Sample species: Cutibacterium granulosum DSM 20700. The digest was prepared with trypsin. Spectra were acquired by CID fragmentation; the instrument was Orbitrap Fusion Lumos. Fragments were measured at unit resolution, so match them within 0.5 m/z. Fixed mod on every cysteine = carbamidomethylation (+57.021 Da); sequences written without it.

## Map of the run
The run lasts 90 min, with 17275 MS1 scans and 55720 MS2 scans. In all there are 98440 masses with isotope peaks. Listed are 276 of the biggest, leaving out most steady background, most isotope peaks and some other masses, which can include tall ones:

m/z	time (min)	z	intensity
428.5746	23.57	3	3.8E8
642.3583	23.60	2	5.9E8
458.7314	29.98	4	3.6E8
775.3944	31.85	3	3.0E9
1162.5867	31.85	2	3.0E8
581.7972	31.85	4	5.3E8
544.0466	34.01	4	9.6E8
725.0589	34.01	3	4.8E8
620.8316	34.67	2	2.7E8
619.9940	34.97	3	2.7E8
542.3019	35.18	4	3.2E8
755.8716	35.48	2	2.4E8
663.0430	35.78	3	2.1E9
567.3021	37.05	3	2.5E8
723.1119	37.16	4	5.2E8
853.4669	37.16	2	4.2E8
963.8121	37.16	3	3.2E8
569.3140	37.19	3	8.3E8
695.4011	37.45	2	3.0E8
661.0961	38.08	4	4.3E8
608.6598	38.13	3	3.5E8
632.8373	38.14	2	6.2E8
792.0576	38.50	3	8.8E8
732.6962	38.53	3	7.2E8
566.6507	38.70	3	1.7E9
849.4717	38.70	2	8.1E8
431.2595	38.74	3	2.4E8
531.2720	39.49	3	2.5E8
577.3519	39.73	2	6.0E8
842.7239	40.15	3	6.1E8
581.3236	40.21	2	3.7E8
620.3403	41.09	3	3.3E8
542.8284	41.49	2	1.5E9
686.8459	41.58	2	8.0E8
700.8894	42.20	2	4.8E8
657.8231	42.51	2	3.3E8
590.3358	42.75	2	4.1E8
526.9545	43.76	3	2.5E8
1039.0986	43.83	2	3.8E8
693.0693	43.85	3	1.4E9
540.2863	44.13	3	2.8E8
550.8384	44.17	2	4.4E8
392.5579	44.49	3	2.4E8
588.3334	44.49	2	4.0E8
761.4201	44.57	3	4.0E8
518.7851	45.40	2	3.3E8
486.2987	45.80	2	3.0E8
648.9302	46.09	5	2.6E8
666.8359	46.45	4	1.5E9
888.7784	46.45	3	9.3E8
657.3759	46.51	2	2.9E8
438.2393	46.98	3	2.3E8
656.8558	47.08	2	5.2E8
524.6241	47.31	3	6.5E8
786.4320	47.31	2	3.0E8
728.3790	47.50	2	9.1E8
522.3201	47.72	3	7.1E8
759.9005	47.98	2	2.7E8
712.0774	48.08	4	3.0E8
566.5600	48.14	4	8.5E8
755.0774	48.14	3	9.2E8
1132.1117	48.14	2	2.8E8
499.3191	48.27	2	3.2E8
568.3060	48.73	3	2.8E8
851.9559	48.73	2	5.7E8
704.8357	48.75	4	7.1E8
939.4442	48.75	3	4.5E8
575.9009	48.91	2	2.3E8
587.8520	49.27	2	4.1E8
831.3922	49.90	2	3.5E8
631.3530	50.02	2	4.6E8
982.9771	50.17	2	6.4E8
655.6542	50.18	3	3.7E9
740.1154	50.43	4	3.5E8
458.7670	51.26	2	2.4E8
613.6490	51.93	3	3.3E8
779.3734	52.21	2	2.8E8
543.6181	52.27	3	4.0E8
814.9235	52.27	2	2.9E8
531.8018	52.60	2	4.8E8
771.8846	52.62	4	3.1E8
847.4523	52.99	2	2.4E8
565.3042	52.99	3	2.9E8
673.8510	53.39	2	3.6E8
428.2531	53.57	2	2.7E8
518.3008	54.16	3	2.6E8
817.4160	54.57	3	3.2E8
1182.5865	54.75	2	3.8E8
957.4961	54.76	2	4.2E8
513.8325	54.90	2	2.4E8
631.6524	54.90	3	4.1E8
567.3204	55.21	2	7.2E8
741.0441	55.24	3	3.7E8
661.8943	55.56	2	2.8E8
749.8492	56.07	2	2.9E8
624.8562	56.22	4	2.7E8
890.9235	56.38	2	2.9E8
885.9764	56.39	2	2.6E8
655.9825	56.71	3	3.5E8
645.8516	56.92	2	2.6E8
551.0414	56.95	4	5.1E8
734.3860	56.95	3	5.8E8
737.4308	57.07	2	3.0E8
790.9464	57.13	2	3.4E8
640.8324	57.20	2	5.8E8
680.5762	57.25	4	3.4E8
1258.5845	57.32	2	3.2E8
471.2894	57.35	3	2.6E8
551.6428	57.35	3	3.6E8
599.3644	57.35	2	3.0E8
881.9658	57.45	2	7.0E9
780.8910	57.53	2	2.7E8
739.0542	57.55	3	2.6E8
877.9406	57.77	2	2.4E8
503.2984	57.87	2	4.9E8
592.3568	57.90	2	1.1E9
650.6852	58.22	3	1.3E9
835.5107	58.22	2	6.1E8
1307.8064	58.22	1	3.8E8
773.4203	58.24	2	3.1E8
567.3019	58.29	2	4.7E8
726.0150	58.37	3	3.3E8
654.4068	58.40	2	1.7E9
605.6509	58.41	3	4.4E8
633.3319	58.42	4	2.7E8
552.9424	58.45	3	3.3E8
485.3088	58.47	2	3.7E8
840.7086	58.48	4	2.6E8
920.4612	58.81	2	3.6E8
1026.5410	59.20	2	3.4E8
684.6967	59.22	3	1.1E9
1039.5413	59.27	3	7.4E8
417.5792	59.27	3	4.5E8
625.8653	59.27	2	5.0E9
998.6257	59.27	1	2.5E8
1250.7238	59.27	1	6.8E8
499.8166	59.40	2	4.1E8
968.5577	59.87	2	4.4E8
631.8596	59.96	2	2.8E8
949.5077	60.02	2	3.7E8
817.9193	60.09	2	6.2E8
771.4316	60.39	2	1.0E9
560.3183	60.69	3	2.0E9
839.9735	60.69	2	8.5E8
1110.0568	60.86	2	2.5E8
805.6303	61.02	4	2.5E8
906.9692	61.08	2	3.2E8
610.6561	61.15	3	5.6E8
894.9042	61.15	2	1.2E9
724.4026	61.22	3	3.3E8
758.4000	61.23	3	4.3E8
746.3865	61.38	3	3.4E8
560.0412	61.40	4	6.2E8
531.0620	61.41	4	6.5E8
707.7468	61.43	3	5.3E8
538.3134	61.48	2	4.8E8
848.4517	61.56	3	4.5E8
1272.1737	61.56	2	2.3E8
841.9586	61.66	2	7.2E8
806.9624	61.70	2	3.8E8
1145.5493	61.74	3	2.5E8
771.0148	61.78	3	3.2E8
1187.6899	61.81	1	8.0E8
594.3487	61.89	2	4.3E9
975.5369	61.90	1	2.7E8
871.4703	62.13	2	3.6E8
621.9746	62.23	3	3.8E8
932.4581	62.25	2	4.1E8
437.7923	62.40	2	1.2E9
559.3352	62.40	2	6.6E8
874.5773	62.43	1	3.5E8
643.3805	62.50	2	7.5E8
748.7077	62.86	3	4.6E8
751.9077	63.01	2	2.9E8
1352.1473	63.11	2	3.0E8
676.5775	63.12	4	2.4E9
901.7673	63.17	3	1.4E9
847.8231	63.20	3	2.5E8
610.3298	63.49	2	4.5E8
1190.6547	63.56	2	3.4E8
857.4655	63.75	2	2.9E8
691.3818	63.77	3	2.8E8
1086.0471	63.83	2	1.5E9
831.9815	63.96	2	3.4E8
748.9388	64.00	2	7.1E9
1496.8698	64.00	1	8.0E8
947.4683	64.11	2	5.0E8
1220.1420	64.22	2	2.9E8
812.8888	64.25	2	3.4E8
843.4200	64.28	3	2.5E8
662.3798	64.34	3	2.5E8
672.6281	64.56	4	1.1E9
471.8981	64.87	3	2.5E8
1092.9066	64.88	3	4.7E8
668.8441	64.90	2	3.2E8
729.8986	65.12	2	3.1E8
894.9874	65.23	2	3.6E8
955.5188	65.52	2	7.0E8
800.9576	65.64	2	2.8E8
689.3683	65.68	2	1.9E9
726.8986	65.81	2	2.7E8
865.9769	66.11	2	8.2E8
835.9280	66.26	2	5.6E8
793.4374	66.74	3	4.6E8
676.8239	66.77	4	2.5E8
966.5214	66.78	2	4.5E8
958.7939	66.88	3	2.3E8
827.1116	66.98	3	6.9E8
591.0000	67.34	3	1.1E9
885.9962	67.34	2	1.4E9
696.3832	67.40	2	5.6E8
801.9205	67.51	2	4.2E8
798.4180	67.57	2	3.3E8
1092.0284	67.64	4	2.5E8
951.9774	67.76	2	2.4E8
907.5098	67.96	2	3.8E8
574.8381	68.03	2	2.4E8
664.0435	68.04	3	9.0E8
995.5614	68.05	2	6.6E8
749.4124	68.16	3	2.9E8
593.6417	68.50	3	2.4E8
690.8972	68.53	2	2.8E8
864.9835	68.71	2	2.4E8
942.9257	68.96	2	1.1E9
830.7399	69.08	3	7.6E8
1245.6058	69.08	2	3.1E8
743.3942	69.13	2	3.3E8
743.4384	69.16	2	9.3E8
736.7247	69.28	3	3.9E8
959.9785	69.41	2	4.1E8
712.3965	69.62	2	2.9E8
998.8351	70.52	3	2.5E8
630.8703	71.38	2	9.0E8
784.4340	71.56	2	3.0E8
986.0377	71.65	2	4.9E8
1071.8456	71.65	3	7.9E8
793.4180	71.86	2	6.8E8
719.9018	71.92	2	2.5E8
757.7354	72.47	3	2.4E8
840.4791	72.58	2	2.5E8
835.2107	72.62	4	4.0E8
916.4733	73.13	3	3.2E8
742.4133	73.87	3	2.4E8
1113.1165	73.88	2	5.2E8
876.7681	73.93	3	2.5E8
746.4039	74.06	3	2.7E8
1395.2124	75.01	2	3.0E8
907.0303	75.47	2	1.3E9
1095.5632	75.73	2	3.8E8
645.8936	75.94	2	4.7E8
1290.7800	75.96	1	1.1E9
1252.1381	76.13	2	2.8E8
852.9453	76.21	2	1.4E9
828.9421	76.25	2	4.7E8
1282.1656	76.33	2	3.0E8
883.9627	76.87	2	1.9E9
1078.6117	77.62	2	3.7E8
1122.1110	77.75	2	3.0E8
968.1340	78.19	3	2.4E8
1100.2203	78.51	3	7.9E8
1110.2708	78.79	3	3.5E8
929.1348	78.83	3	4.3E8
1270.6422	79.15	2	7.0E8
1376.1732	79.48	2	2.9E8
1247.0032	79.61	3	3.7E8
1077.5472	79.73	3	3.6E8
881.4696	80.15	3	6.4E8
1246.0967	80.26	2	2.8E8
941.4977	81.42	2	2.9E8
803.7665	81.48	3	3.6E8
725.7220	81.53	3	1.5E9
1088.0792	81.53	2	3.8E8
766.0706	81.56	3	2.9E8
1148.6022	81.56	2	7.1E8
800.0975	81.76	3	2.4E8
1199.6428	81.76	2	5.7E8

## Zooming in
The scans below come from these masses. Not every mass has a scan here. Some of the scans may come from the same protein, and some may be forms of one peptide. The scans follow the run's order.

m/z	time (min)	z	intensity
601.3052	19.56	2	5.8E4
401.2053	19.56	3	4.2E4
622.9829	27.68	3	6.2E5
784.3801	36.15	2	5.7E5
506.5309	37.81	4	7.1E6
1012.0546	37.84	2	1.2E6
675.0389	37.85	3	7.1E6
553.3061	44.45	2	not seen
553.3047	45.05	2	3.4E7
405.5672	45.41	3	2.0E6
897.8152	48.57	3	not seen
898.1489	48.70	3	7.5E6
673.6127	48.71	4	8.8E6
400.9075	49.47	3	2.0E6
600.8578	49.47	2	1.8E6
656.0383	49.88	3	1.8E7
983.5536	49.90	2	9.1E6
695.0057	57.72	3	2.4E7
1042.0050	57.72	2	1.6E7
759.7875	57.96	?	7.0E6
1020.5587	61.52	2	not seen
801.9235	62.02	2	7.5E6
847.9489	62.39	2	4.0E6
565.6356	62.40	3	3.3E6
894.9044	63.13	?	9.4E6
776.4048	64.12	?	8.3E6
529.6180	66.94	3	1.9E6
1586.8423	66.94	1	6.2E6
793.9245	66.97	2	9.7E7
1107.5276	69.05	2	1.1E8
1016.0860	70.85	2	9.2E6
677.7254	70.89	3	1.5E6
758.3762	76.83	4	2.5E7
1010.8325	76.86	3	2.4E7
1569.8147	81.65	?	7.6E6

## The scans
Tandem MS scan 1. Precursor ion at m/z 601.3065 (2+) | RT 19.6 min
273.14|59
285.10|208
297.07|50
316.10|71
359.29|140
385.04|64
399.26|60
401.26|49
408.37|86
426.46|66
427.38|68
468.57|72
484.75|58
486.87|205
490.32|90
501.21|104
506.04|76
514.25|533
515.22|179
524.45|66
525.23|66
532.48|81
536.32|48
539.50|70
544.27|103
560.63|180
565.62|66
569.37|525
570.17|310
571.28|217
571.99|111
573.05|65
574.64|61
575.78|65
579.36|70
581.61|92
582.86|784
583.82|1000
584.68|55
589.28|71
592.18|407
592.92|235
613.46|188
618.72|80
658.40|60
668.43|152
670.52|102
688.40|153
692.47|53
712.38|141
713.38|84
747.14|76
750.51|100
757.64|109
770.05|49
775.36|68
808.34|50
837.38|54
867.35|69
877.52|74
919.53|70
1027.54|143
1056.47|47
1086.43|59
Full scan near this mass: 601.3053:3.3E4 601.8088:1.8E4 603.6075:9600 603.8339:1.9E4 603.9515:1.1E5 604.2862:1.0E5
What each peak is: 514.25 y4, 613.46 y5, 712.38 y6, 486.87 y8++, 490.32 b5, 589.28 b6, 688.40 b7, 775.36 b8, 1027.54 b10, 273.14 y2-NH3, 359.29 b4-H2O, 592.18 p-H2O++, 515.22 y4 isotope, 713.38 y6 isotope
Best candidate: GTAM[+15.9949]LVVSHDR
Confidence in the match: 99%

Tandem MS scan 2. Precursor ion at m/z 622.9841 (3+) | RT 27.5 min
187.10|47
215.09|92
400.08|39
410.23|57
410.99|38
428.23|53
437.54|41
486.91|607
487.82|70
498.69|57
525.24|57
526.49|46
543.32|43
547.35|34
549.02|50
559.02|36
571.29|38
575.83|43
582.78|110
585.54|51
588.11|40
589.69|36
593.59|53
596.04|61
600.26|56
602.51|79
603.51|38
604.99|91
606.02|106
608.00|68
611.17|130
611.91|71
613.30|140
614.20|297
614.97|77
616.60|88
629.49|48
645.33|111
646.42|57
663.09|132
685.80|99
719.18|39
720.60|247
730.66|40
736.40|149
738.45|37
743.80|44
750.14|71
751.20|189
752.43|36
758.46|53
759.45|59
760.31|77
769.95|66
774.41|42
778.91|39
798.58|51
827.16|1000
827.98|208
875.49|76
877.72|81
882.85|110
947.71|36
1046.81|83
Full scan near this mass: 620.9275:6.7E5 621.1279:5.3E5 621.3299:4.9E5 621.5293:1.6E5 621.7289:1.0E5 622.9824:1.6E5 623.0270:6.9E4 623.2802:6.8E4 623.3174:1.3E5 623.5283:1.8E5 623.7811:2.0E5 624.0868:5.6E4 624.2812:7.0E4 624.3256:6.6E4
What each peak is: 827.16 y16++, 215.09 b2, 543.32 b11++, 769.95 b15++, 187.10 a2
Best candidate: VDVAAAWGVESLPDQPGR
Confidence in the match: 60%

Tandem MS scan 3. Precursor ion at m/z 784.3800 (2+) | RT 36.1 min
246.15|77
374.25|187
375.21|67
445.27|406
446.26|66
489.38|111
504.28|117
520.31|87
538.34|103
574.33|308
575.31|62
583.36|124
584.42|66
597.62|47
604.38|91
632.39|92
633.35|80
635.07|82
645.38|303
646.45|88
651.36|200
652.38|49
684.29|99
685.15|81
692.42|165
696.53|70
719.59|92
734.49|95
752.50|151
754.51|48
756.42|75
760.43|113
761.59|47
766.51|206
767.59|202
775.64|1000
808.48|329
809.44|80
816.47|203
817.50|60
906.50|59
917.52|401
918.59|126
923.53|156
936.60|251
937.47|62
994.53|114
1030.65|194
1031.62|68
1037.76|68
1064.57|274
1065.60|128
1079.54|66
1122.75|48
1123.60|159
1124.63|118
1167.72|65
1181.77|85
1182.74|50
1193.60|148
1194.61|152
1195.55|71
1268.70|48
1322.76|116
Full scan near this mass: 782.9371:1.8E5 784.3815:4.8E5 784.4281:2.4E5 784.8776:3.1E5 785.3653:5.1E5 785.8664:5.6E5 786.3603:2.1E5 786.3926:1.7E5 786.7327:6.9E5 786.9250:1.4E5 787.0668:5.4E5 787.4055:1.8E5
What each peak is: no ion series assigned
Best candidate: not identified

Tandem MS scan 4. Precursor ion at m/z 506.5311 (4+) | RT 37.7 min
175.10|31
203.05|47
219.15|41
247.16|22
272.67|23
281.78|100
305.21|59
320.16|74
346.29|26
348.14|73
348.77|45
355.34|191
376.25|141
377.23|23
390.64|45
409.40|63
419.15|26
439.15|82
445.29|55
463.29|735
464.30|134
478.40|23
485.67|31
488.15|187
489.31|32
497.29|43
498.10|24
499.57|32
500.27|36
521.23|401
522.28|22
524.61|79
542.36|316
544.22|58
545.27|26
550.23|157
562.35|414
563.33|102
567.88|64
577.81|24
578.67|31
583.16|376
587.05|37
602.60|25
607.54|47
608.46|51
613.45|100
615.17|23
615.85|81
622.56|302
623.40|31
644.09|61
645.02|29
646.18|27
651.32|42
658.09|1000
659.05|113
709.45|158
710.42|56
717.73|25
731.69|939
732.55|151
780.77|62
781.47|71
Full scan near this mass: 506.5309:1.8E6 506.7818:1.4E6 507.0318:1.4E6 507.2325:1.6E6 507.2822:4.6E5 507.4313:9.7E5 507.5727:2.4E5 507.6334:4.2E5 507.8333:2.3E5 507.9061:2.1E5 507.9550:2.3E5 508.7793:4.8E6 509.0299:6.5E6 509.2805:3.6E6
What each peak is: 305.21 y3, 376.25 y4, 463.29 y5, 562.35 y6, 281.78 y6++, 709.45 y7, 355.34 y7++, 622.56 b12++, 658.09 b13++, 439.15 b13+++, 731.69 b14++, 488.15 b14+++, 521.23 b15+++, 550.23 b16+++, 445.29 y5-H2O, 613.45 b12-H2O++, 377.23 y4 isotope, 464.30 y5 isotope, 563.33 y6 isotope, 710.42 y7 isotope
Best candidate: ISALHPHITTTAAFVSATGK
Confidence in the match: 99%

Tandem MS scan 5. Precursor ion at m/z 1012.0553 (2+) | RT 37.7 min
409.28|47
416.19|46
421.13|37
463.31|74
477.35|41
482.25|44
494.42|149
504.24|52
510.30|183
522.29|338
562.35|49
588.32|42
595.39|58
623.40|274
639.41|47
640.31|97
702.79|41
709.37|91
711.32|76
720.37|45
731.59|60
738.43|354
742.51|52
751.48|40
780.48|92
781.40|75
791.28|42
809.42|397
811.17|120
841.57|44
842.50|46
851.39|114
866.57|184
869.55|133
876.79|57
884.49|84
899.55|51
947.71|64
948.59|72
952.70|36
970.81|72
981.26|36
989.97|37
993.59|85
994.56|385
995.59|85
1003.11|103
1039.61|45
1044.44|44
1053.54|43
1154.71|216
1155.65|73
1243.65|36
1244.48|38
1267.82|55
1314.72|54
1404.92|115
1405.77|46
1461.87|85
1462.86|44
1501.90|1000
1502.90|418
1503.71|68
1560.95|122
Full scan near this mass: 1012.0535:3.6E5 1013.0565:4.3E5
The same neutral mass as scan 4, at another charge and at about the same time. Recurring here: scan 4's y5, y6 and y7.
What each peak is: 463.31 y5, 562.35 y6, 709.37 y7, 780.48 y8, 851.39 y9, 1154.71 y12, 1267.82 y13, 1404.92 y14, 1501.90 y15, 751.48 y15++, 522.29 b5, 869.55 b8, 1243.65 b12, 1314.72 b13, 1461.87 b14, 1560.95 b15, 811.17 y16-H2O++, 738.43 b7-H2O, 494.42 a5, 841.57 a8, 1003.11 p-H2O++, 1155.65 y12 isotope, 1405.77 y14 isotope, 1462.86 b14 isotope, 1502.90 y15 isotope
Best candidate: ISALHPHITTTAAFVSATGK
Confidence in the match: 99%

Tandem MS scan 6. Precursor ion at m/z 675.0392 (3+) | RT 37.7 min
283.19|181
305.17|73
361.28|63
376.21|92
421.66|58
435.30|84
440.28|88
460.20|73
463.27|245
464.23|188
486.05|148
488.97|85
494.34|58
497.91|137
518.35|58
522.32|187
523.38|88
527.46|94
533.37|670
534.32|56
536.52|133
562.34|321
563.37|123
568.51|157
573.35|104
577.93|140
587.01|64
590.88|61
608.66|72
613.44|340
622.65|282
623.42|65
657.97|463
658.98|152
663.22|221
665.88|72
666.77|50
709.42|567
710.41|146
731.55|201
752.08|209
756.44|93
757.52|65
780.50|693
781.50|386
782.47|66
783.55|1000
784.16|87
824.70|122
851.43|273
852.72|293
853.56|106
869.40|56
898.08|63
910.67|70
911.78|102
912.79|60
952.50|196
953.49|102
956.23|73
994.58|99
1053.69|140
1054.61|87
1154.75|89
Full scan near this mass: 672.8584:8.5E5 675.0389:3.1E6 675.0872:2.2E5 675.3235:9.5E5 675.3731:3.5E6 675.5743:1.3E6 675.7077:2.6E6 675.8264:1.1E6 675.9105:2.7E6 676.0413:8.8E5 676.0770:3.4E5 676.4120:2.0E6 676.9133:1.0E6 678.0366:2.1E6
The same neutral mass as scan 5, at another charge and at about the same time. Recurring here: that scan's b5, b8, y5, y6, y7 and y8.
What each peak is: 305.17 y3, 376.21 y4, 463.27 y5, 562.34 y6, 709.42 y7, 780.50 y8, 952.50 y10, 608.66 y18+++, 522.32 b5, 756.44 b7, 869.40 b8, 435.30 b8++, 486.05 b9++, 536.52 b10++, 587.01 b11++, 622.65 b12++, 657.97 b13++, 731.55 b14++, 824.70 b16++, 910.67 b18++, 518.35 y11-H2O++, 613.44 b12-H2O++, 494.34 a5, 527.46 y11++ or b10-H2O++, 577.93 y12++ or b11-H2O++, 1053.69 y11 or b10-H2O, 1154.75 y12 or b11-H2O, 523.38 b5 isotope, 563.37 y6 isotope, 710.41 y7 isotope, 781.50 y8 isotope, 953.49 y10 isotope
Best candidate: ISALHPHITTTAAFVSATGK
Confidence in the match: 99%

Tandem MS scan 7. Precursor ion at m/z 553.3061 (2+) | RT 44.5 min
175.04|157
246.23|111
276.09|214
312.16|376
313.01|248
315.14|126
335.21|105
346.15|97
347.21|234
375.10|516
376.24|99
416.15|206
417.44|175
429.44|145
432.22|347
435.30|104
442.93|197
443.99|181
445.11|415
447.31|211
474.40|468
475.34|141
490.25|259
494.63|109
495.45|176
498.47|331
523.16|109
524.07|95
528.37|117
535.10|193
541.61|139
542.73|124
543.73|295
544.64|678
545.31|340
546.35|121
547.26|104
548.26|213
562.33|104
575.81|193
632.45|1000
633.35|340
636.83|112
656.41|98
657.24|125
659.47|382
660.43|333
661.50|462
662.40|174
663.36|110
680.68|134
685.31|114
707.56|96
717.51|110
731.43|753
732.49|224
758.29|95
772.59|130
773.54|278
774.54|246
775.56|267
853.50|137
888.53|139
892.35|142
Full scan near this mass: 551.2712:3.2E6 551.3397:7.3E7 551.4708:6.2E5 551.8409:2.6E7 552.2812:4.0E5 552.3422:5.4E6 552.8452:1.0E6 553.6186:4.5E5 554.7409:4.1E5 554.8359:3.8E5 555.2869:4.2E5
What each peak is: 175.04 y1, 432.22 y3, 545.31 y4, 632.45 y5, 731.43 y6, 276.09 b3, 375.10 b4, 474.40 b5, 656.41 b7-H2O, 347.21 a4, 544.64 p-H2O++, 376.24 b4 isotope, 475.34 b5 isotope, 546.35 y4 isotope, 633.35 y5 isotope, 732.49 y6 isotope
Best candidate: AGFVVSLEQR
Confidence in the match: 99%

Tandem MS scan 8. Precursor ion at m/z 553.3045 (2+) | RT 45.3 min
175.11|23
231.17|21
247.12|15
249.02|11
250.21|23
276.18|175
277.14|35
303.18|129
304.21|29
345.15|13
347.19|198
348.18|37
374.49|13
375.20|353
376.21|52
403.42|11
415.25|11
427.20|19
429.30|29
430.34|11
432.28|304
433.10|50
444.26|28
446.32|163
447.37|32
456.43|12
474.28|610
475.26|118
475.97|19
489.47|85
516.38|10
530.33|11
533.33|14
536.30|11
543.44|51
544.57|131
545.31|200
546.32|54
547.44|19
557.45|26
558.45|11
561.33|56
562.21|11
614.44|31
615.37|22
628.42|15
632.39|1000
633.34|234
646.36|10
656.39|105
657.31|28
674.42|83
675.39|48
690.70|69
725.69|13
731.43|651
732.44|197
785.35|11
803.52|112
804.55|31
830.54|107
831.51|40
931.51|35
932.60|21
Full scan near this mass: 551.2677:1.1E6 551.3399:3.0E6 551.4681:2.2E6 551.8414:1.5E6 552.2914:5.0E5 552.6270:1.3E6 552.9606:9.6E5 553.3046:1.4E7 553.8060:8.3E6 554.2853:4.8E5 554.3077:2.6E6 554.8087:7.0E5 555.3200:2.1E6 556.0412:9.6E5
Same precursor as scan 7. Recurring here: scan 7's b3, b4, b5, y1, y3, y4, y5 and y6.
What each peak is: 175.11 y1, 303.18 y2, 432.28 y3, 545.31 y4, 632.39 y5, 731.43 y6, 830.54 y7, 489.47 y8++, 276.18 b3, 375.20 b4, 474.28 b5, 561.33 b6, 674.42 b7, 803.52 b8, 931.51 b9, 614.44 y5-H2O, 543.44 b6-H2O, 656.39 b7-H2O, 347.19 a4, 446.32 a5, 544.57 p-H2O++, 376.21 b4 isotope, 433.10 y3 isotope, 475.26 b5 isotope, 546.32 y4 isotope, 562.21 b6 isotope, 633.34 y5 isotope, 657.31 b7-H2O isotope, 675.39 b7 isotope, 732.44 y6 isotope, 804.55 b8 isotope, 831.51 y7 isotope, 932.60 b9 isotope
Best candidate: AGFVVSLEQR
Confidence in the match: 99%

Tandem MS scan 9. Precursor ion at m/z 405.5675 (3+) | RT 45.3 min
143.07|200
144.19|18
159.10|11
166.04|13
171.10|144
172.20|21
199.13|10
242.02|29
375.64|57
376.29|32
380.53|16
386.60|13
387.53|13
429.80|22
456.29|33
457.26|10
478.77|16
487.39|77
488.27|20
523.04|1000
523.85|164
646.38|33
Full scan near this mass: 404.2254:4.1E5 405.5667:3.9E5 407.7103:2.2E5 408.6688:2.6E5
What each peak is: 429.80 y7++, 487.39 y8++, 523.04 y9++, 171.10 b2, 242.02 b3, 456.29 b5, 143.07 a2, 457.26 b5 isotope
Best candidate: GIADVVTDLRR
Confidence in the match: 99%

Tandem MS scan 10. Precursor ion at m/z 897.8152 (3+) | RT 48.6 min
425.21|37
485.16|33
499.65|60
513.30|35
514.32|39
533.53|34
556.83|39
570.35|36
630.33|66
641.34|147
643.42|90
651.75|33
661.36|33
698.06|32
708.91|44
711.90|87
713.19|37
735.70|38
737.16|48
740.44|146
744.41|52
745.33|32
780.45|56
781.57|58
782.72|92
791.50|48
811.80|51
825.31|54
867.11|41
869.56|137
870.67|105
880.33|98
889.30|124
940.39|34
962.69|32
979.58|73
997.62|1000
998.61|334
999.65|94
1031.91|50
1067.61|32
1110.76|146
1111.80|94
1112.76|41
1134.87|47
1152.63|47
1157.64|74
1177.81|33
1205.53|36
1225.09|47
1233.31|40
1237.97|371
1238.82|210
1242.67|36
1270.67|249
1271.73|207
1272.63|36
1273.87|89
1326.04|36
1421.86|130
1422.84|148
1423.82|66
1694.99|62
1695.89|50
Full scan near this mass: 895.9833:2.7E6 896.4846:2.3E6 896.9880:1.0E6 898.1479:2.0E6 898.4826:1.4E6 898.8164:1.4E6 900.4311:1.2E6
What each peak is: 630.33 y6, 997.62 y10, 1110.76 y11, 1421.86 y14, 711.90 y14++, 513.30 b5, 570.35 b6, 641.34 b7, 740.44 b8, 869.56 b9, 940.39 b10, 1157.64 b12, 1270.67 b13, 791.50 b16++, 1237.97 b25++, 782.72 b16-H2O++, 998.61 y10 isotope, 1111.80 y11 isotope, 1271.73 b13 isotope
Best candidate: RAGEVGAVEAGCLPTLLPGGRPVTDAK
Confidence in the match: 99%

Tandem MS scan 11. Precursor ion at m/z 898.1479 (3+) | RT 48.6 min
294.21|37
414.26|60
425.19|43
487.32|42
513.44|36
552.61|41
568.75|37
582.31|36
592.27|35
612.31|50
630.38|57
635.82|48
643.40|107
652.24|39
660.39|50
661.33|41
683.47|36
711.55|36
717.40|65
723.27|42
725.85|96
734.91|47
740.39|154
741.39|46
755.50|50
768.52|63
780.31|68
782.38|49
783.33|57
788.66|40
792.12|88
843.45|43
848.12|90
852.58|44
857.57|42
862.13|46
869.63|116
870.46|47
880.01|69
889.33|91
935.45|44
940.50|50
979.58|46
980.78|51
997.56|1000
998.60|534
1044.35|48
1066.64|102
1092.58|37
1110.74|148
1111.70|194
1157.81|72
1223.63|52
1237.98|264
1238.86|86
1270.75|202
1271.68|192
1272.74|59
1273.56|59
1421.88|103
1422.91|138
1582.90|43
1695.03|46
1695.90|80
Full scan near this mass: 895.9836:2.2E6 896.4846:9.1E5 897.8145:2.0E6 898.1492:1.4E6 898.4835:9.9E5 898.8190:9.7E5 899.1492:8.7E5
What each peak is: 630.38 y6, 843.45 y8, 1110.74 y11, 1421.88 y14, 711.55 y14++, 414.26 b4, 513.44 b5, 740.39 b8, 869.63 b9, 940.50 b10, 1270.75 b13, 635.82 b13++, 734.91 b15++, 1237.98 b25++, 1273.56 b26++, 1092.58 y11-H2O, 852.58 b9-NH3, 725.85 b15-H2O++, 848.12 b17++ or y16++, 997.56 y10 or b11, 741.39 b8 isotope, 870.46 b9 isotope, 1271.68 b13 isotope
Best candidate: RAGEVGAVEAGCLPTLLPGGRPVTDAK at M+1
Confidence in the match: 99%

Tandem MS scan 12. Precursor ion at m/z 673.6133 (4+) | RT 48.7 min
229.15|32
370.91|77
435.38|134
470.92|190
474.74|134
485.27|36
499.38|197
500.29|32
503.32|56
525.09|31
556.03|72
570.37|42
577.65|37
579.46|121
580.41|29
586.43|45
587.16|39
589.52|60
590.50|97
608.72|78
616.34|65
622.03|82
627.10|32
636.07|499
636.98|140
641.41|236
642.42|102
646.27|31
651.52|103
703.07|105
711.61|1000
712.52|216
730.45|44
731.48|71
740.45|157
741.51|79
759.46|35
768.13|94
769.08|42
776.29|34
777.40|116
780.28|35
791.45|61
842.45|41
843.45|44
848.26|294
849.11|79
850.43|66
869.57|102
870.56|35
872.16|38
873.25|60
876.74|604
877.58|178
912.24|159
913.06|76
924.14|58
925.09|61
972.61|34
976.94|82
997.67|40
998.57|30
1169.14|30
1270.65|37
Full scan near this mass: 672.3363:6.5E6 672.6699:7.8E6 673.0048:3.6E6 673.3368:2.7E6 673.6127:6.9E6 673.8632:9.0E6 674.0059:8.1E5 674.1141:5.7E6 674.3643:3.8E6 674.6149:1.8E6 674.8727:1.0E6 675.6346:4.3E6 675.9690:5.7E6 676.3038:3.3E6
The same neutral mass as scan 10, at another charge and at about the same time. Shared peaks include scan 10's b6, b7, b8, b9, b13, b16++ and y14++.
What each peak is: 843.45 y8, 556.03 y11++, 711.61 y14++, 474.74 y14+++, 768.13 y15++, 876.74 y17++, 912.24 y18++, 976.94 y19++, 651.52 y19+++, 570.37 b6, 641.41 b7, 740.45 b8, 370.91 b8++, 869.57 b9, 435.38 b9++, 470.92 b10++, 579.46 b12++, 1270.65 b13, 636.07 b13++, 791.45 b16++, 925.09 b19++, 499.38 b11++ or y10++, 848.26 y16++ or b17++, 642.42 b7 isotope, 741.51 b8 isotope, 870.56 b9 isotope
Best candidate: RAGEVGAVEAGCLPTLLPGGRPVTDAK
Confidence in the match: 90%

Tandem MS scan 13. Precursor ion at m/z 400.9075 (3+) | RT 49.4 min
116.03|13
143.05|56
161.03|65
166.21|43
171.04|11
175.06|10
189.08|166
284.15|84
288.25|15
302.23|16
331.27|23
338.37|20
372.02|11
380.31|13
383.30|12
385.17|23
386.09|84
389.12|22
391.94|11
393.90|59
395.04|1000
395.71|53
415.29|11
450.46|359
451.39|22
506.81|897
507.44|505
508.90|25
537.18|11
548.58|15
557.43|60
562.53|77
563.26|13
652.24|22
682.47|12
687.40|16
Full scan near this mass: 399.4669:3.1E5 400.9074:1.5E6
What each peak is: 331.27 y2, 166.21 y2++, 393.90 y6++, 450.46 y7++, 506.81 y8++, 557.43 y9++, 189.08 b2, 284.15 b3-H2O, 161.03 a2, 395.04 p-H2O+++
Best candidate: STLLNLLDRR
Confidence in the match: 99%

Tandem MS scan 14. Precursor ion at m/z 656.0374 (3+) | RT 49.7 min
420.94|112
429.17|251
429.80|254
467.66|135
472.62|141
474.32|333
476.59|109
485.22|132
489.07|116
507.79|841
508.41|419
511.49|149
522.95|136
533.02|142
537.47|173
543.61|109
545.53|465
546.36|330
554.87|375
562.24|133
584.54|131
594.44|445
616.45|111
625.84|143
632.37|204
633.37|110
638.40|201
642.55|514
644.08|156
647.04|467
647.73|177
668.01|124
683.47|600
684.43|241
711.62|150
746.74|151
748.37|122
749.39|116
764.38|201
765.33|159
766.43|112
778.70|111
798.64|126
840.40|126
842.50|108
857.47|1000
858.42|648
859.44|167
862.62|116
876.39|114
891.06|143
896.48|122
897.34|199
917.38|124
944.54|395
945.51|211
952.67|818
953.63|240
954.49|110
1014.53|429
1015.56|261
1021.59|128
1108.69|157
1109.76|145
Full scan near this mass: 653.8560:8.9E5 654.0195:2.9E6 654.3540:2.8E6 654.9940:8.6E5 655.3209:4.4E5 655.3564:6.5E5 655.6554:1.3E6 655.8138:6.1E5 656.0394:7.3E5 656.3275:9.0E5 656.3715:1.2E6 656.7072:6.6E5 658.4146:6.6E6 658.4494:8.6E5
What each peak is: 474.32 y4, 616.45 y6, 917.38 y9, 1014.53 y10, 507.79 y10++, 642.55 y13++, 748.37 y15++, 683.47 b7, 952.67 b10, 711.62 b15++, 896.48 b19++, 684.43 b7 isotope, 953.63 b10 isotope, 1015.56 y10 isotope
Best candidate: KLGATLVPTAPGDEAASLVR
Confidence in the match: 99%

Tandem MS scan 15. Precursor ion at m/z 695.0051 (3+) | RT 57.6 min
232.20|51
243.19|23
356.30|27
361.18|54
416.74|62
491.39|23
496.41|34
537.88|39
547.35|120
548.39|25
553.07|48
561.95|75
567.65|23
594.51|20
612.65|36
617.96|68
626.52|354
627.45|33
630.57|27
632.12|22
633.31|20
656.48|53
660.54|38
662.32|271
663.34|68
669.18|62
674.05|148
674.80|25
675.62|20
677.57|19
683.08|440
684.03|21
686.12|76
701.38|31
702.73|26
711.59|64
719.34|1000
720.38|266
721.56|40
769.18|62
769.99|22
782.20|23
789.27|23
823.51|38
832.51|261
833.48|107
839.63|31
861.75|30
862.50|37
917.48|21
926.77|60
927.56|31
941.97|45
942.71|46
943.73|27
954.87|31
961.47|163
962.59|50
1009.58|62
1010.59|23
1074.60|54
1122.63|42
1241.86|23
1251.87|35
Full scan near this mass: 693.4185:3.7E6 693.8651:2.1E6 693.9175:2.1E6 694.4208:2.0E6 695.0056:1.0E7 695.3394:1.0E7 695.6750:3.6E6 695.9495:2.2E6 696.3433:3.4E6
What each peak is: 232.20 y2, 361.18 y3, 547.35 y4, 662.32 y5, 719.34 y6, 832.51 y7, 416.74 y7++, 961.47 y8, 1074.60 y9, 537.88 y9++, 941.97 y16++, 823.51 b8, 1009.58 b9, 1122.63 b10, 561.95 b10++, 626.52 b11++, 683.08 b12++, 711.59 b13++, 701.38 y6-H2O, 674.05 b12-H2O++, 548.39 y4 isotope, 663.34 y5 isotope, 720.38 y6 isotope, 833.48 y7 isotope, 962.59 y8 isotope, 1010.59 b9 isotope
Best candidate: TVSQAHQAWLELGDWEGR
Confidence in the match: 99%

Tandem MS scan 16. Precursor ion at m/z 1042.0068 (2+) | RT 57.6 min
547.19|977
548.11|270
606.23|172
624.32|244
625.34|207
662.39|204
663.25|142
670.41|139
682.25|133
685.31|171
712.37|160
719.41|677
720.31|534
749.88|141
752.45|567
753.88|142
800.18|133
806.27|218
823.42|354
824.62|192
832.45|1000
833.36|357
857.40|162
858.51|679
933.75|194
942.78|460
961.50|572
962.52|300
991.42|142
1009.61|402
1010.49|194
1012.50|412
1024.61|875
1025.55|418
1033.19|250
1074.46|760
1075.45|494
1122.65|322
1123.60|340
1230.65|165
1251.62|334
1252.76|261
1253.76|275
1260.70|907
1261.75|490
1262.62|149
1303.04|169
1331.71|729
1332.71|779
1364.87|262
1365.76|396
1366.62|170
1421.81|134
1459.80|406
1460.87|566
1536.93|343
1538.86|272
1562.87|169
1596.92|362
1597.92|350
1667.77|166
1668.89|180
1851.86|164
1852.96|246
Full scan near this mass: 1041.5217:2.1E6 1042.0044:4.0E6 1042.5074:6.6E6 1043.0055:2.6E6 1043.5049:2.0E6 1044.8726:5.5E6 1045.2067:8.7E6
Same neutral mass as scan 15, at another charge and at about the same time. Shared peaks include scan 15's b9, b10, y4, y5, y6, y7, y8 and y9.
What each peak is: 547.19 y4, 662.39 y5, 719.41 y6, 832.45 y7, 961.50 y8, 1074.46 y9, 1260.70 y10, 1331.71 y11, 1459.80 y12, 1596.92 y13, 1667.77 y14, 624.32 b6, 752.45 b7, 823.42 b8, 1009.61 b9, 1122.65 b10, 1251.62 b11, 1364.87 b12, 1421.81 b13, 1536.93 b14, 1851.86 b16, 606.23 b6-H2O, 991.42 y17++ or b9-H2O, 1033.19 p-H2O++, 548.11 y4 isotope, 824.62 b8 isotope, 833.36 y7 isotope, 962.52 y8 isotope, 1010.49 b9 isotope, 1075.45 y9 isotope, 1252.76 b11 isotope, 1261.75 y10 isotope, 1597.92 y13 isotope, 1668.89 y14 isotope
Best candidate: TVSQAHQAWLELGDWEGR
Confidence in the match: 99%

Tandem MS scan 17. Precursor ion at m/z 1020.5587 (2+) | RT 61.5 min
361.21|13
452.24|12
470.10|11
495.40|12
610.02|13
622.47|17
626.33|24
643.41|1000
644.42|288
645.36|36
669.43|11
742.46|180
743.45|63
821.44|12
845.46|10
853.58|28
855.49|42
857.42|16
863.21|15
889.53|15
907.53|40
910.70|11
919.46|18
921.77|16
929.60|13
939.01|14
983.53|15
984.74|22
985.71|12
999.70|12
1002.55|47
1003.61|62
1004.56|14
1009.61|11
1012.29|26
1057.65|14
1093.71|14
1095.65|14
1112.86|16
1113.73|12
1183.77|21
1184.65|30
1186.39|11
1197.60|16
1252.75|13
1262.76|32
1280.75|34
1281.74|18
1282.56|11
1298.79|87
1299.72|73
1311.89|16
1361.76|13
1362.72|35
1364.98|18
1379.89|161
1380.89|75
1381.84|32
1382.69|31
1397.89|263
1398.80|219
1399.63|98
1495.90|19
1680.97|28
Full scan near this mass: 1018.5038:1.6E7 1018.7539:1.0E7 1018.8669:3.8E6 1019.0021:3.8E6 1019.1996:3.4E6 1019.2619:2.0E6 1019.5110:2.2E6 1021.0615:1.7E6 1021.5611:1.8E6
What each peak is: 643.41 y6, 742.46 y7, 855.49 y8, 1183.77 y11, 1298.79 b13, 1397.89 b14, 626.33 y6-NH3, 1280.75 b13-H2O, 1379.89 b14-H2O, 644.42 y6 isotope, 743.45 y7 isotope, 1299.72 b13 isotope, 1398.80 b14 isotope
Best candidate: STSIGVLAQAEQIVPGQSVR
Confidence in the match: 99%

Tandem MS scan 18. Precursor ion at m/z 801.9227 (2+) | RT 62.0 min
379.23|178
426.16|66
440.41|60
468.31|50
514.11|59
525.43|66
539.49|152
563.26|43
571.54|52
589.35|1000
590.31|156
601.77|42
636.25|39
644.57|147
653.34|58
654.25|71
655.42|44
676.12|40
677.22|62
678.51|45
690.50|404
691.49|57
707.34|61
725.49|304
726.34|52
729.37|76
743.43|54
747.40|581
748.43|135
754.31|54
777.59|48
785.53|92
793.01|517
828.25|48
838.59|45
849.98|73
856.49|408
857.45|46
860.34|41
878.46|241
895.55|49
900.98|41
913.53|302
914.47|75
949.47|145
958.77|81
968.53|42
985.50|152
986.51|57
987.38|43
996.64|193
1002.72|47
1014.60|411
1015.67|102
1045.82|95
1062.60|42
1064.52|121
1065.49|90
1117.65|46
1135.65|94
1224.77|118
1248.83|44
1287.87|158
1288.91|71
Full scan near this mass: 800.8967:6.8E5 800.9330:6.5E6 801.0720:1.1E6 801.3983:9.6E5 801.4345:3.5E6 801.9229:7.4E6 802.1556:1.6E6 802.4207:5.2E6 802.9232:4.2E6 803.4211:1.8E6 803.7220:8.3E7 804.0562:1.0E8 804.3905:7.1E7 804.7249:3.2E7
What each peak is: 379.23 y3, 589.35 y5, 690.50 y6, 747.40 y7, 878.46 y8, 949.47 y9, 1064.52 y10, 1135.65 y11, 468.31 b5, 539.49 b6, 725.49 b8, 856.49 b9, 913.53 b10, 1014.60 b11, 1224.77 b13, 729.37 y7-H2O, 1117.65 y11-H2O, 838.59 b9-H2O, 895.55 b10-H2O, 996.64 b11-H2O, 440.41 a5, 793.01 p-H2O++, 590.31 y5 isotope, 691.49 y6 isotope, 726.34 b8 isotope, 748.43 y7 isotope, 857.45 b9 isotope, 914.47 b10 isotope, 1015.67 b11 isotope, 1065.49 y10 isotope
Best candidate: VLAALADAMGTPLGM[+15.9949]R
Confidence in the match: 99%

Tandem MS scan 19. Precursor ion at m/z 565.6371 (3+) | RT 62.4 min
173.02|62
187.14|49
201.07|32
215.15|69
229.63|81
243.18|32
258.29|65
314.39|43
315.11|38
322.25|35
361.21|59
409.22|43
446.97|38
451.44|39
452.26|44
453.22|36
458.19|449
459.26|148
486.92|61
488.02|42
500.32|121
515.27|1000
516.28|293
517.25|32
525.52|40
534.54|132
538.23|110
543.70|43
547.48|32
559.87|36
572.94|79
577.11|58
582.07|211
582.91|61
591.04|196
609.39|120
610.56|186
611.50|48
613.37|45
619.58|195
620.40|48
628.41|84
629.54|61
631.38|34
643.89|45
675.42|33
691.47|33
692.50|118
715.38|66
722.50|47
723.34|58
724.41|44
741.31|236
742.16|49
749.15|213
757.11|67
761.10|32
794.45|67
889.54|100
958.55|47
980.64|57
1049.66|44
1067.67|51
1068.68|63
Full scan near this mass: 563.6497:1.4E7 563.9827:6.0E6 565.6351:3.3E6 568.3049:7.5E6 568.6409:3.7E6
What each peak is: 361.21 y3, 458.19 y4, 229.63 y4++, 515.27 y5, 628.41 y6, 715.38 y7, 741.31 y13++, 215.15 b2, 794.45 b7, 980.64 b8, 1067.67 b9, 534.54 b9++, 591.04 b10++, 619.58 b11++, 582.07 b10-H2O++, 610.56 b11-H2O++, 187.14 a2, 459.26 y4 isotope, 516.28 y5 isotope
Best candidate: TLLDHLTWSIGPGER
Confidence in the match: 99%

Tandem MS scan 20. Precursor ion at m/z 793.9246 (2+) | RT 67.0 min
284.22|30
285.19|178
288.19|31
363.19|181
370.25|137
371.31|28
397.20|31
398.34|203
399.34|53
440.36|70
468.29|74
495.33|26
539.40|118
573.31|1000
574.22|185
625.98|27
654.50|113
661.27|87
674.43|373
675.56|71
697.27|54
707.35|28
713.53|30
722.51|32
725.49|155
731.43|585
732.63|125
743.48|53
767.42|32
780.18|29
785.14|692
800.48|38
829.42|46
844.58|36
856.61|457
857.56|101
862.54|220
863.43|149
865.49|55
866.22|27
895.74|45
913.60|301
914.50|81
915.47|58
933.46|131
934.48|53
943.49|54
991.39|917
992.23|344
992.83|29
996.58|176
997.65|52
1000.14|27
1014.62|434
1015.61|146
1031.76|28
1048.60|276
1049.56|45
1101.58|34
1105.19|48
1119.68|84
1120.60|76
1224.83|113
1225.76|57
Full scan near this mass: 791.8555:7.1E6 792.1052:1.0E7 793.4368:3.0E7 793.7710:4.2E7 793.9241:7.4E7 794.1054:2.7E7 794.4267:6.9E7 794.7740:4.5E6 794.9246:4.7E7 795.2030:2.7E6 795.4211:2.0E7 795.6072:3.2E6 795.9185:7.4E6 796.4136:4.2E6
Against scan 18, the neutral mass is about 16.00 Da lighter. The peaks in common include scan 18's b5, b6, b8, b9, b10, b11 and b13. Shifted by that mass: scan 18's y3 to 363.19, y5 to 573.31, y6 to 674.43, y7 to 731.43, y8 to 862.54.
What each peak is: 363.19 y3, 573.31 y5, 674.43 y6, 731.43 y7, 862.54 y8, 933.46 y9, 1048.60 y10, 1119.68 y11, 284.22 b3, 468.29 b5, 539.40 b6, 654.50 b7, 725.49 b8, 856.61 b9, 913.60 b10, 1014.62 b11, 1224.83 b13, 288.19 y2-H2O, 713.53 y7-H2O, 844.58 y8-H2O, 1101.58 y11-H2O, 996.58 b11-H2O, 440.36 a5, 785.14 p-H2O++, 574.22 y5 isotope, 675.56 y6 isotope, 732.63 y7 isotope, 857.56 b9 isotope, 863.43 y8 isotope, 914.50 b10 isotope, 934.48 y9 isotope, 997.65 b11-H2O isotope, 1015.61 b11 isotope, 1049.56 y10 isotope, 1225.76 b13 isotope
Best candidate: VLAALADAMGTPLGMR
Confidence in the match: 99%

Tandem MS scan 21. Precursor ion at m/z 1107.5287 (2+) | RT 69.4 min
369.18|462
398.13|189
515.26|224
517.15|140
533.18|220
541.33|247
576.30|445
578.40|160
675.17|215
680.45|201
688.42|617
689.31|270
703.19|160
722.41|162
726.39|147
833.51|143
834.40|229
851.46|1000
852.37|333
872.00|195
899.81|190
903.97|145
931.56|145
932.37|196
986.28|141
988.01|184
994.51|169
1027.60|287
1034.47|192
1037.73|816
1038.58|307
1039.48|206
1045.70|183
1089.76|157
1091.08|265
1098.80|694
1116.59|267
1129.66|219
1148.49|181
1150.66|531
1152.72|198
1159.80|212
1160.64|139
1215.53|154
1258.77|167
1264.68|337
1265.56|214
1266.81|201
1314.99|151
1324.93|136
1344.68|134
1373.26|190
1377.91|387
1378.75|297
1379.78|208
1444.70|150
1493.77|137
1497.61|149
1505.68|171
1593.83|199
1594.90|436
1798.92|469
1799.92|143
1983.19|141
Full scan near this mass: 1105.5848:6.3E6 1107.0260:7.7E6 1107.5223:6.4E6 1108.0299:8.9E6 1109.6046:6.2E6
What each peak is: no ion series assigned
Best candidate: no peptide assigned

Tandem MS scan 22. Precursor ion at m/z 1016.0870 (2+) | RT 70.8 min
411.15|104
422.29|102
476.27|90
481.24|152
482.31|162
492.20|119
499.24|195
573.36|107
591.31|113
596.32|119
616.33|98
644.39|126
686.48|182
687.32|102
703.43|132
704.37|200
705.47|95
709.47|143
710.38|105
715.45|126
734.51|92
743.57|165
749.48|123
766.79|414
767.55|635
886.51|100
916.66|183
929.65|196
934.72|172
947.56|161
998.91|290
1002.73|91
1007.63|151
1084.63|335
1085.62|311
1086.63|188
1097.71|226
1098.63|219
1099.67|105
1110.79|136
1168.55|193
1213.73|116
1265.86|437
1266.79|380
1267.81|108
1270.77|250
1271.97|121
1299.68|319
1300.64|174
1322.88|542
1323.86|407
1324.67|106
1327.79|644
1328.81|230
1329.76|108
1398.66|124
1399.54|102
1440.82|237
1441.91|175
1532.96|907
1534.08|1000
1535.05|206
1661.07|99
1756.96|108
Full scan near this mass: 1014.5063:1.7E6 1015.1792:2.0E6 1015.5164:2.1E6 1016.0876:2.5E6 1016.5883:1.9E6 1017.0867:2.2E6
What each peak is: 476.27 y4, 703.43 y6, 929.65 y8, 1097.71 y10, 1168.55 y11, 1265.86 y12, 1322.88 y13, 1532.96 y15, 1661.07 y16, 499.24 b5, 596.32 b6, 709.47 b7, 934.72 b10, 686.48 y6-NH3, 481.24 b5-H2O, 482.31 b5-NH3, 749.48 b8-NH3, 1084.63 b12-H2O, 766.79 b8 or y15++, 687.32 y6-NH3 isotope, 1266.79 y12 isotope, 1323.86 y13 isotope, 1534.08 y15 isotope
Best candidate: VTVAQPIGPAPALLNIVDSR
Confidence in the match: 99%

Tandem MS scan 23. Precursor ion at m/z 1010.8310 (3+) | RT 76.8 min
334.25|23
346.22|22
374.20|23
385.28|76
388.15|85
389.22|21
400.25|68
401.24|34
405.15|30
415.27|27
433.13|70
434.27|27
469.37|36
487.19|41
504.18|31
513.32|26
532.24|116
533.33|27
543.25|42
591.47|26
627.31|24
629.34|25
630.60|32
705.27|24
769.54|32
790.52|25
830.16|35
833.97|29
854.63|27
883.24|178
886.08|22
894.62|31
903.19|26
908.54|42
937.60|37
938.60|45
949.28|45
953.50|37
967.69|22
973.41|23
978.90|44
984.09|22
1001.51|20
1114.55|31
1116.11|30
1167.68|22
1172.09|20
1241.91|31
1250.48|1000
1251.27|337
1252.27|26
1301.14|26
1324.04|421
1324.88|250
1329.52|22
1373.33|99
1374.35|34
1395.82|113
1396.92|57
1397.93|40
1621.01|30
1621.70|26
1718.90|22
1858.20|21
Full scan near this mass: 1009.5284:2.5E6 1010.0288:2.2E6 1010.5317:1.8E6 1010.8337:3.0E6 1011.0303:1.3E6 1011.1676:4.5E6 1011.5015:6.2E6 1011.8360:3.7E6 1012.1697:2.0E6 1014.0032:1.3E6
What each peak is: 937.60 y7, 469.37 y7++, 830.16 y14++, 894.62 y15++, 1250.48 y21++, 1324.04 y22++, 883.24 y22+++, 1373.33 y23++, 385.28 b4, 532.24 b5, 629.34 b6, 1001.51 b9, 1114.55 b10, 1718.90 b16, 1395.82 y11-H2O, 533.33 b5 isotope, 1396.92 y11-H2O isotope
Best candidate: ADVVFPVCLLEETSGTFLDWEHRPGR
Confidence in the match: 90%

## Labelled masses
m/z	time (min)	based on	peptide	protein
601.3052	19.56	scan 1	GTAM[+15.9949]LVVSHDR	Glycerophosphodiester phosphodiesterase (A0A9X5R0W0)
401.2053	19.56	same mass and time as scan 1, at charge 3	GTAM[+15.9949]LVVSHDR	Glycerophosphodiester phosphodiesterase (A0A9X5R0W0)
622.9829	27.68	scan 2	VDVAAAWGVESLPDQPGR (uncertain)	NADH dehydrogenase subunit G (U1GDW7), if the peptide is right
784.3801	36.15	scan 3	not assigned	-
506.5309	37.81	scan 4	ISALHPHITTTAAFVSATGK	Cobalamin biosynthesis protein CbiX (A0A9X5LUK5)
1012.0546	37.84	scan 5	ISALHPHITTTAAFVSATGK	Cobalamin biosynthesis protein CbiX (A0A9X5LUK5)
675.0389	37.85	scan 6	ISALHPHITTTAAFVSATGK	Cobalamin biosynthesis protein CbiX (A0A9X5LUK5)
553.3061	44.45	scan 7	AGFVVSLEQR	NADH dehydrogenase subunit G (U1GDW7)
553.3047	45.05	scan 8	AGFVVSLEQR	NADH dehydrogenase subunit G (U1GDW7)
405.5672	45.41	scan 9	GIADVVTDLRR	Cobalamin biosynthesis protein CbiX (A0A9X5LUK5)
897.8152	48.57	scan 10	RAGEVGAVEAGCLPTLLPGGRPVTDAK	NADH dehydrogenase subunit G (U1GDW7)
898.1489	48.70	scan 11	RAGEVGAVEAGCLPTLLPGGRPVTDAK at M+1	NADH dehydrogenase subunit G (U1GDW7)
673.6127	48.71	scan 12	RAGEVGAVEAGCLPTLLPGGRPVTDAK	NADH dehydrogenase subunit G (U1GDW7)
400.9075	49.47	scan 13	STLLNLLDRR	Glycerophosphodiester phosphodiesterase (A0A9X5R0W0)
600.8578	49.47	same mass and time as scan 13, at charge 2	STLLNLLDRR	Glycerophosphodiester phosphodiesterase (A0A9X5R0W0)
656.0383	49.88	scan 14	KLGATLVPTAPGDEAASLVR	NADH dehydrogenase subunit G (U1GDW7)
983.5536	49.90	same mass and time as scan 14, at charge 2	KLGATLVPTAPGDEAASLVR	NADH dehydrogenase subunit G (U1GDW7)
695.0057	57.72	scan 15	TVSQAHQAWLELGDWEGR	NADH dehydrogenase subunit G (U1GDW7)
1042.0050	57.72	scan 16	TVSQAHQAWLELGDWEGR	NADH dehydrogenase subunit G (U1GDW7)
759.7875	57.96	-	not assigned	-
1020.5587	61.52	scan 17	STSIGVLAQAEQIVPGQSVR	Glycerophosphodiester phosphodiesterase (A0A9X5R0W0)
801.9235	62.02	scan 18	VLAALADAMGTPLGM[+15.9949]R	NADH dehydrogenase subunit G (U1GDW7)
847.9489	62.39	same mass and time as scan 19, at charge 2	TLLDHLTWSIGPGER	Glycerophosphodiester phosphodiesterase (A0A9X5R0W0)
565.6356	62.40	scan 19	TLLDHLTWSIGPGER	Glycerophosphodiester phosphodiesterase (A0A9X5R0W0)
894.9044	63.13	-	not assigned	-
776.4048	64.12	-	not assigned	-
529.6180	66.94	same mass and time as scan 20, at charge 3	VLAALADAMGTPLGMR	NADH dehydrogenase subunit G (U1GDW7)
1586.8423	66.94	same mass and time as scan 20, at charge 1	VLAALADAMGTPLGMR	NADH dehydrogenase subunit G (U1GDW7)
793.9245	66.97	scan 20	VLAALADAMGTPLGMR	NADH dehydrogenase subunit G (U1GDW7)
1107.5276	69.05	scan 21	not assigned	-
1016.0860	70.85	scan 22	VTVAQPIGPAPALLNIVDSR	Cobalamin biosynthesis protein CbiX (A0A9X5LUK5)
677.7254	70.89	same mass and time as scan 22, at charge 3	VTVAQPIGPAPALLNIVDSR	Cobalamin biosynthesis protein CbiX (A0A9X5LUK5)
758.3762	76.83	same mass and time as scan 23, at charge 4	ADVVFPVCLLEETSGTFLDWEHRPGR	NADH dehydrogenase subunit G (U1GDW7)
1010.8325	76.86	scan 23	ADVVFPVCLLEETSGTFLDWEHRPGR	NADH dehydrogenase subunit G (U1GDW7)
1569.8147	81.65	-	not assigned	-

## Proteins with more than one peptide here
- Scans 1, 13, 17 and 19: 4 peptides of Glycerophosphodiester phosphodiesterase (L860_08270, A0A9X5R0W0). These scans cover residues 68-87, 174-184, 302-316 and 328-337 of its 612 residues.
- Scans 4, 5, 6, 9 and 22: 3 peptides of Cobalamin biosynthesis protein CbiX (L860_04685, A0A9X5LUK5). These scans cover residues 29-48, 94-113 and 171-181 of its 250 residues.
- Scans 7, 8, 10, 11, 12, 14, 15, 16, 18, 20 and 23: 6 peptides of NADH dehydrogenase subunit G (H641_05913, U1GDW7). These scans cover residues 45-64, 110-136, 196-205, 213-238 and 255-288 of its 412 residues. Scan 2 may belong here too.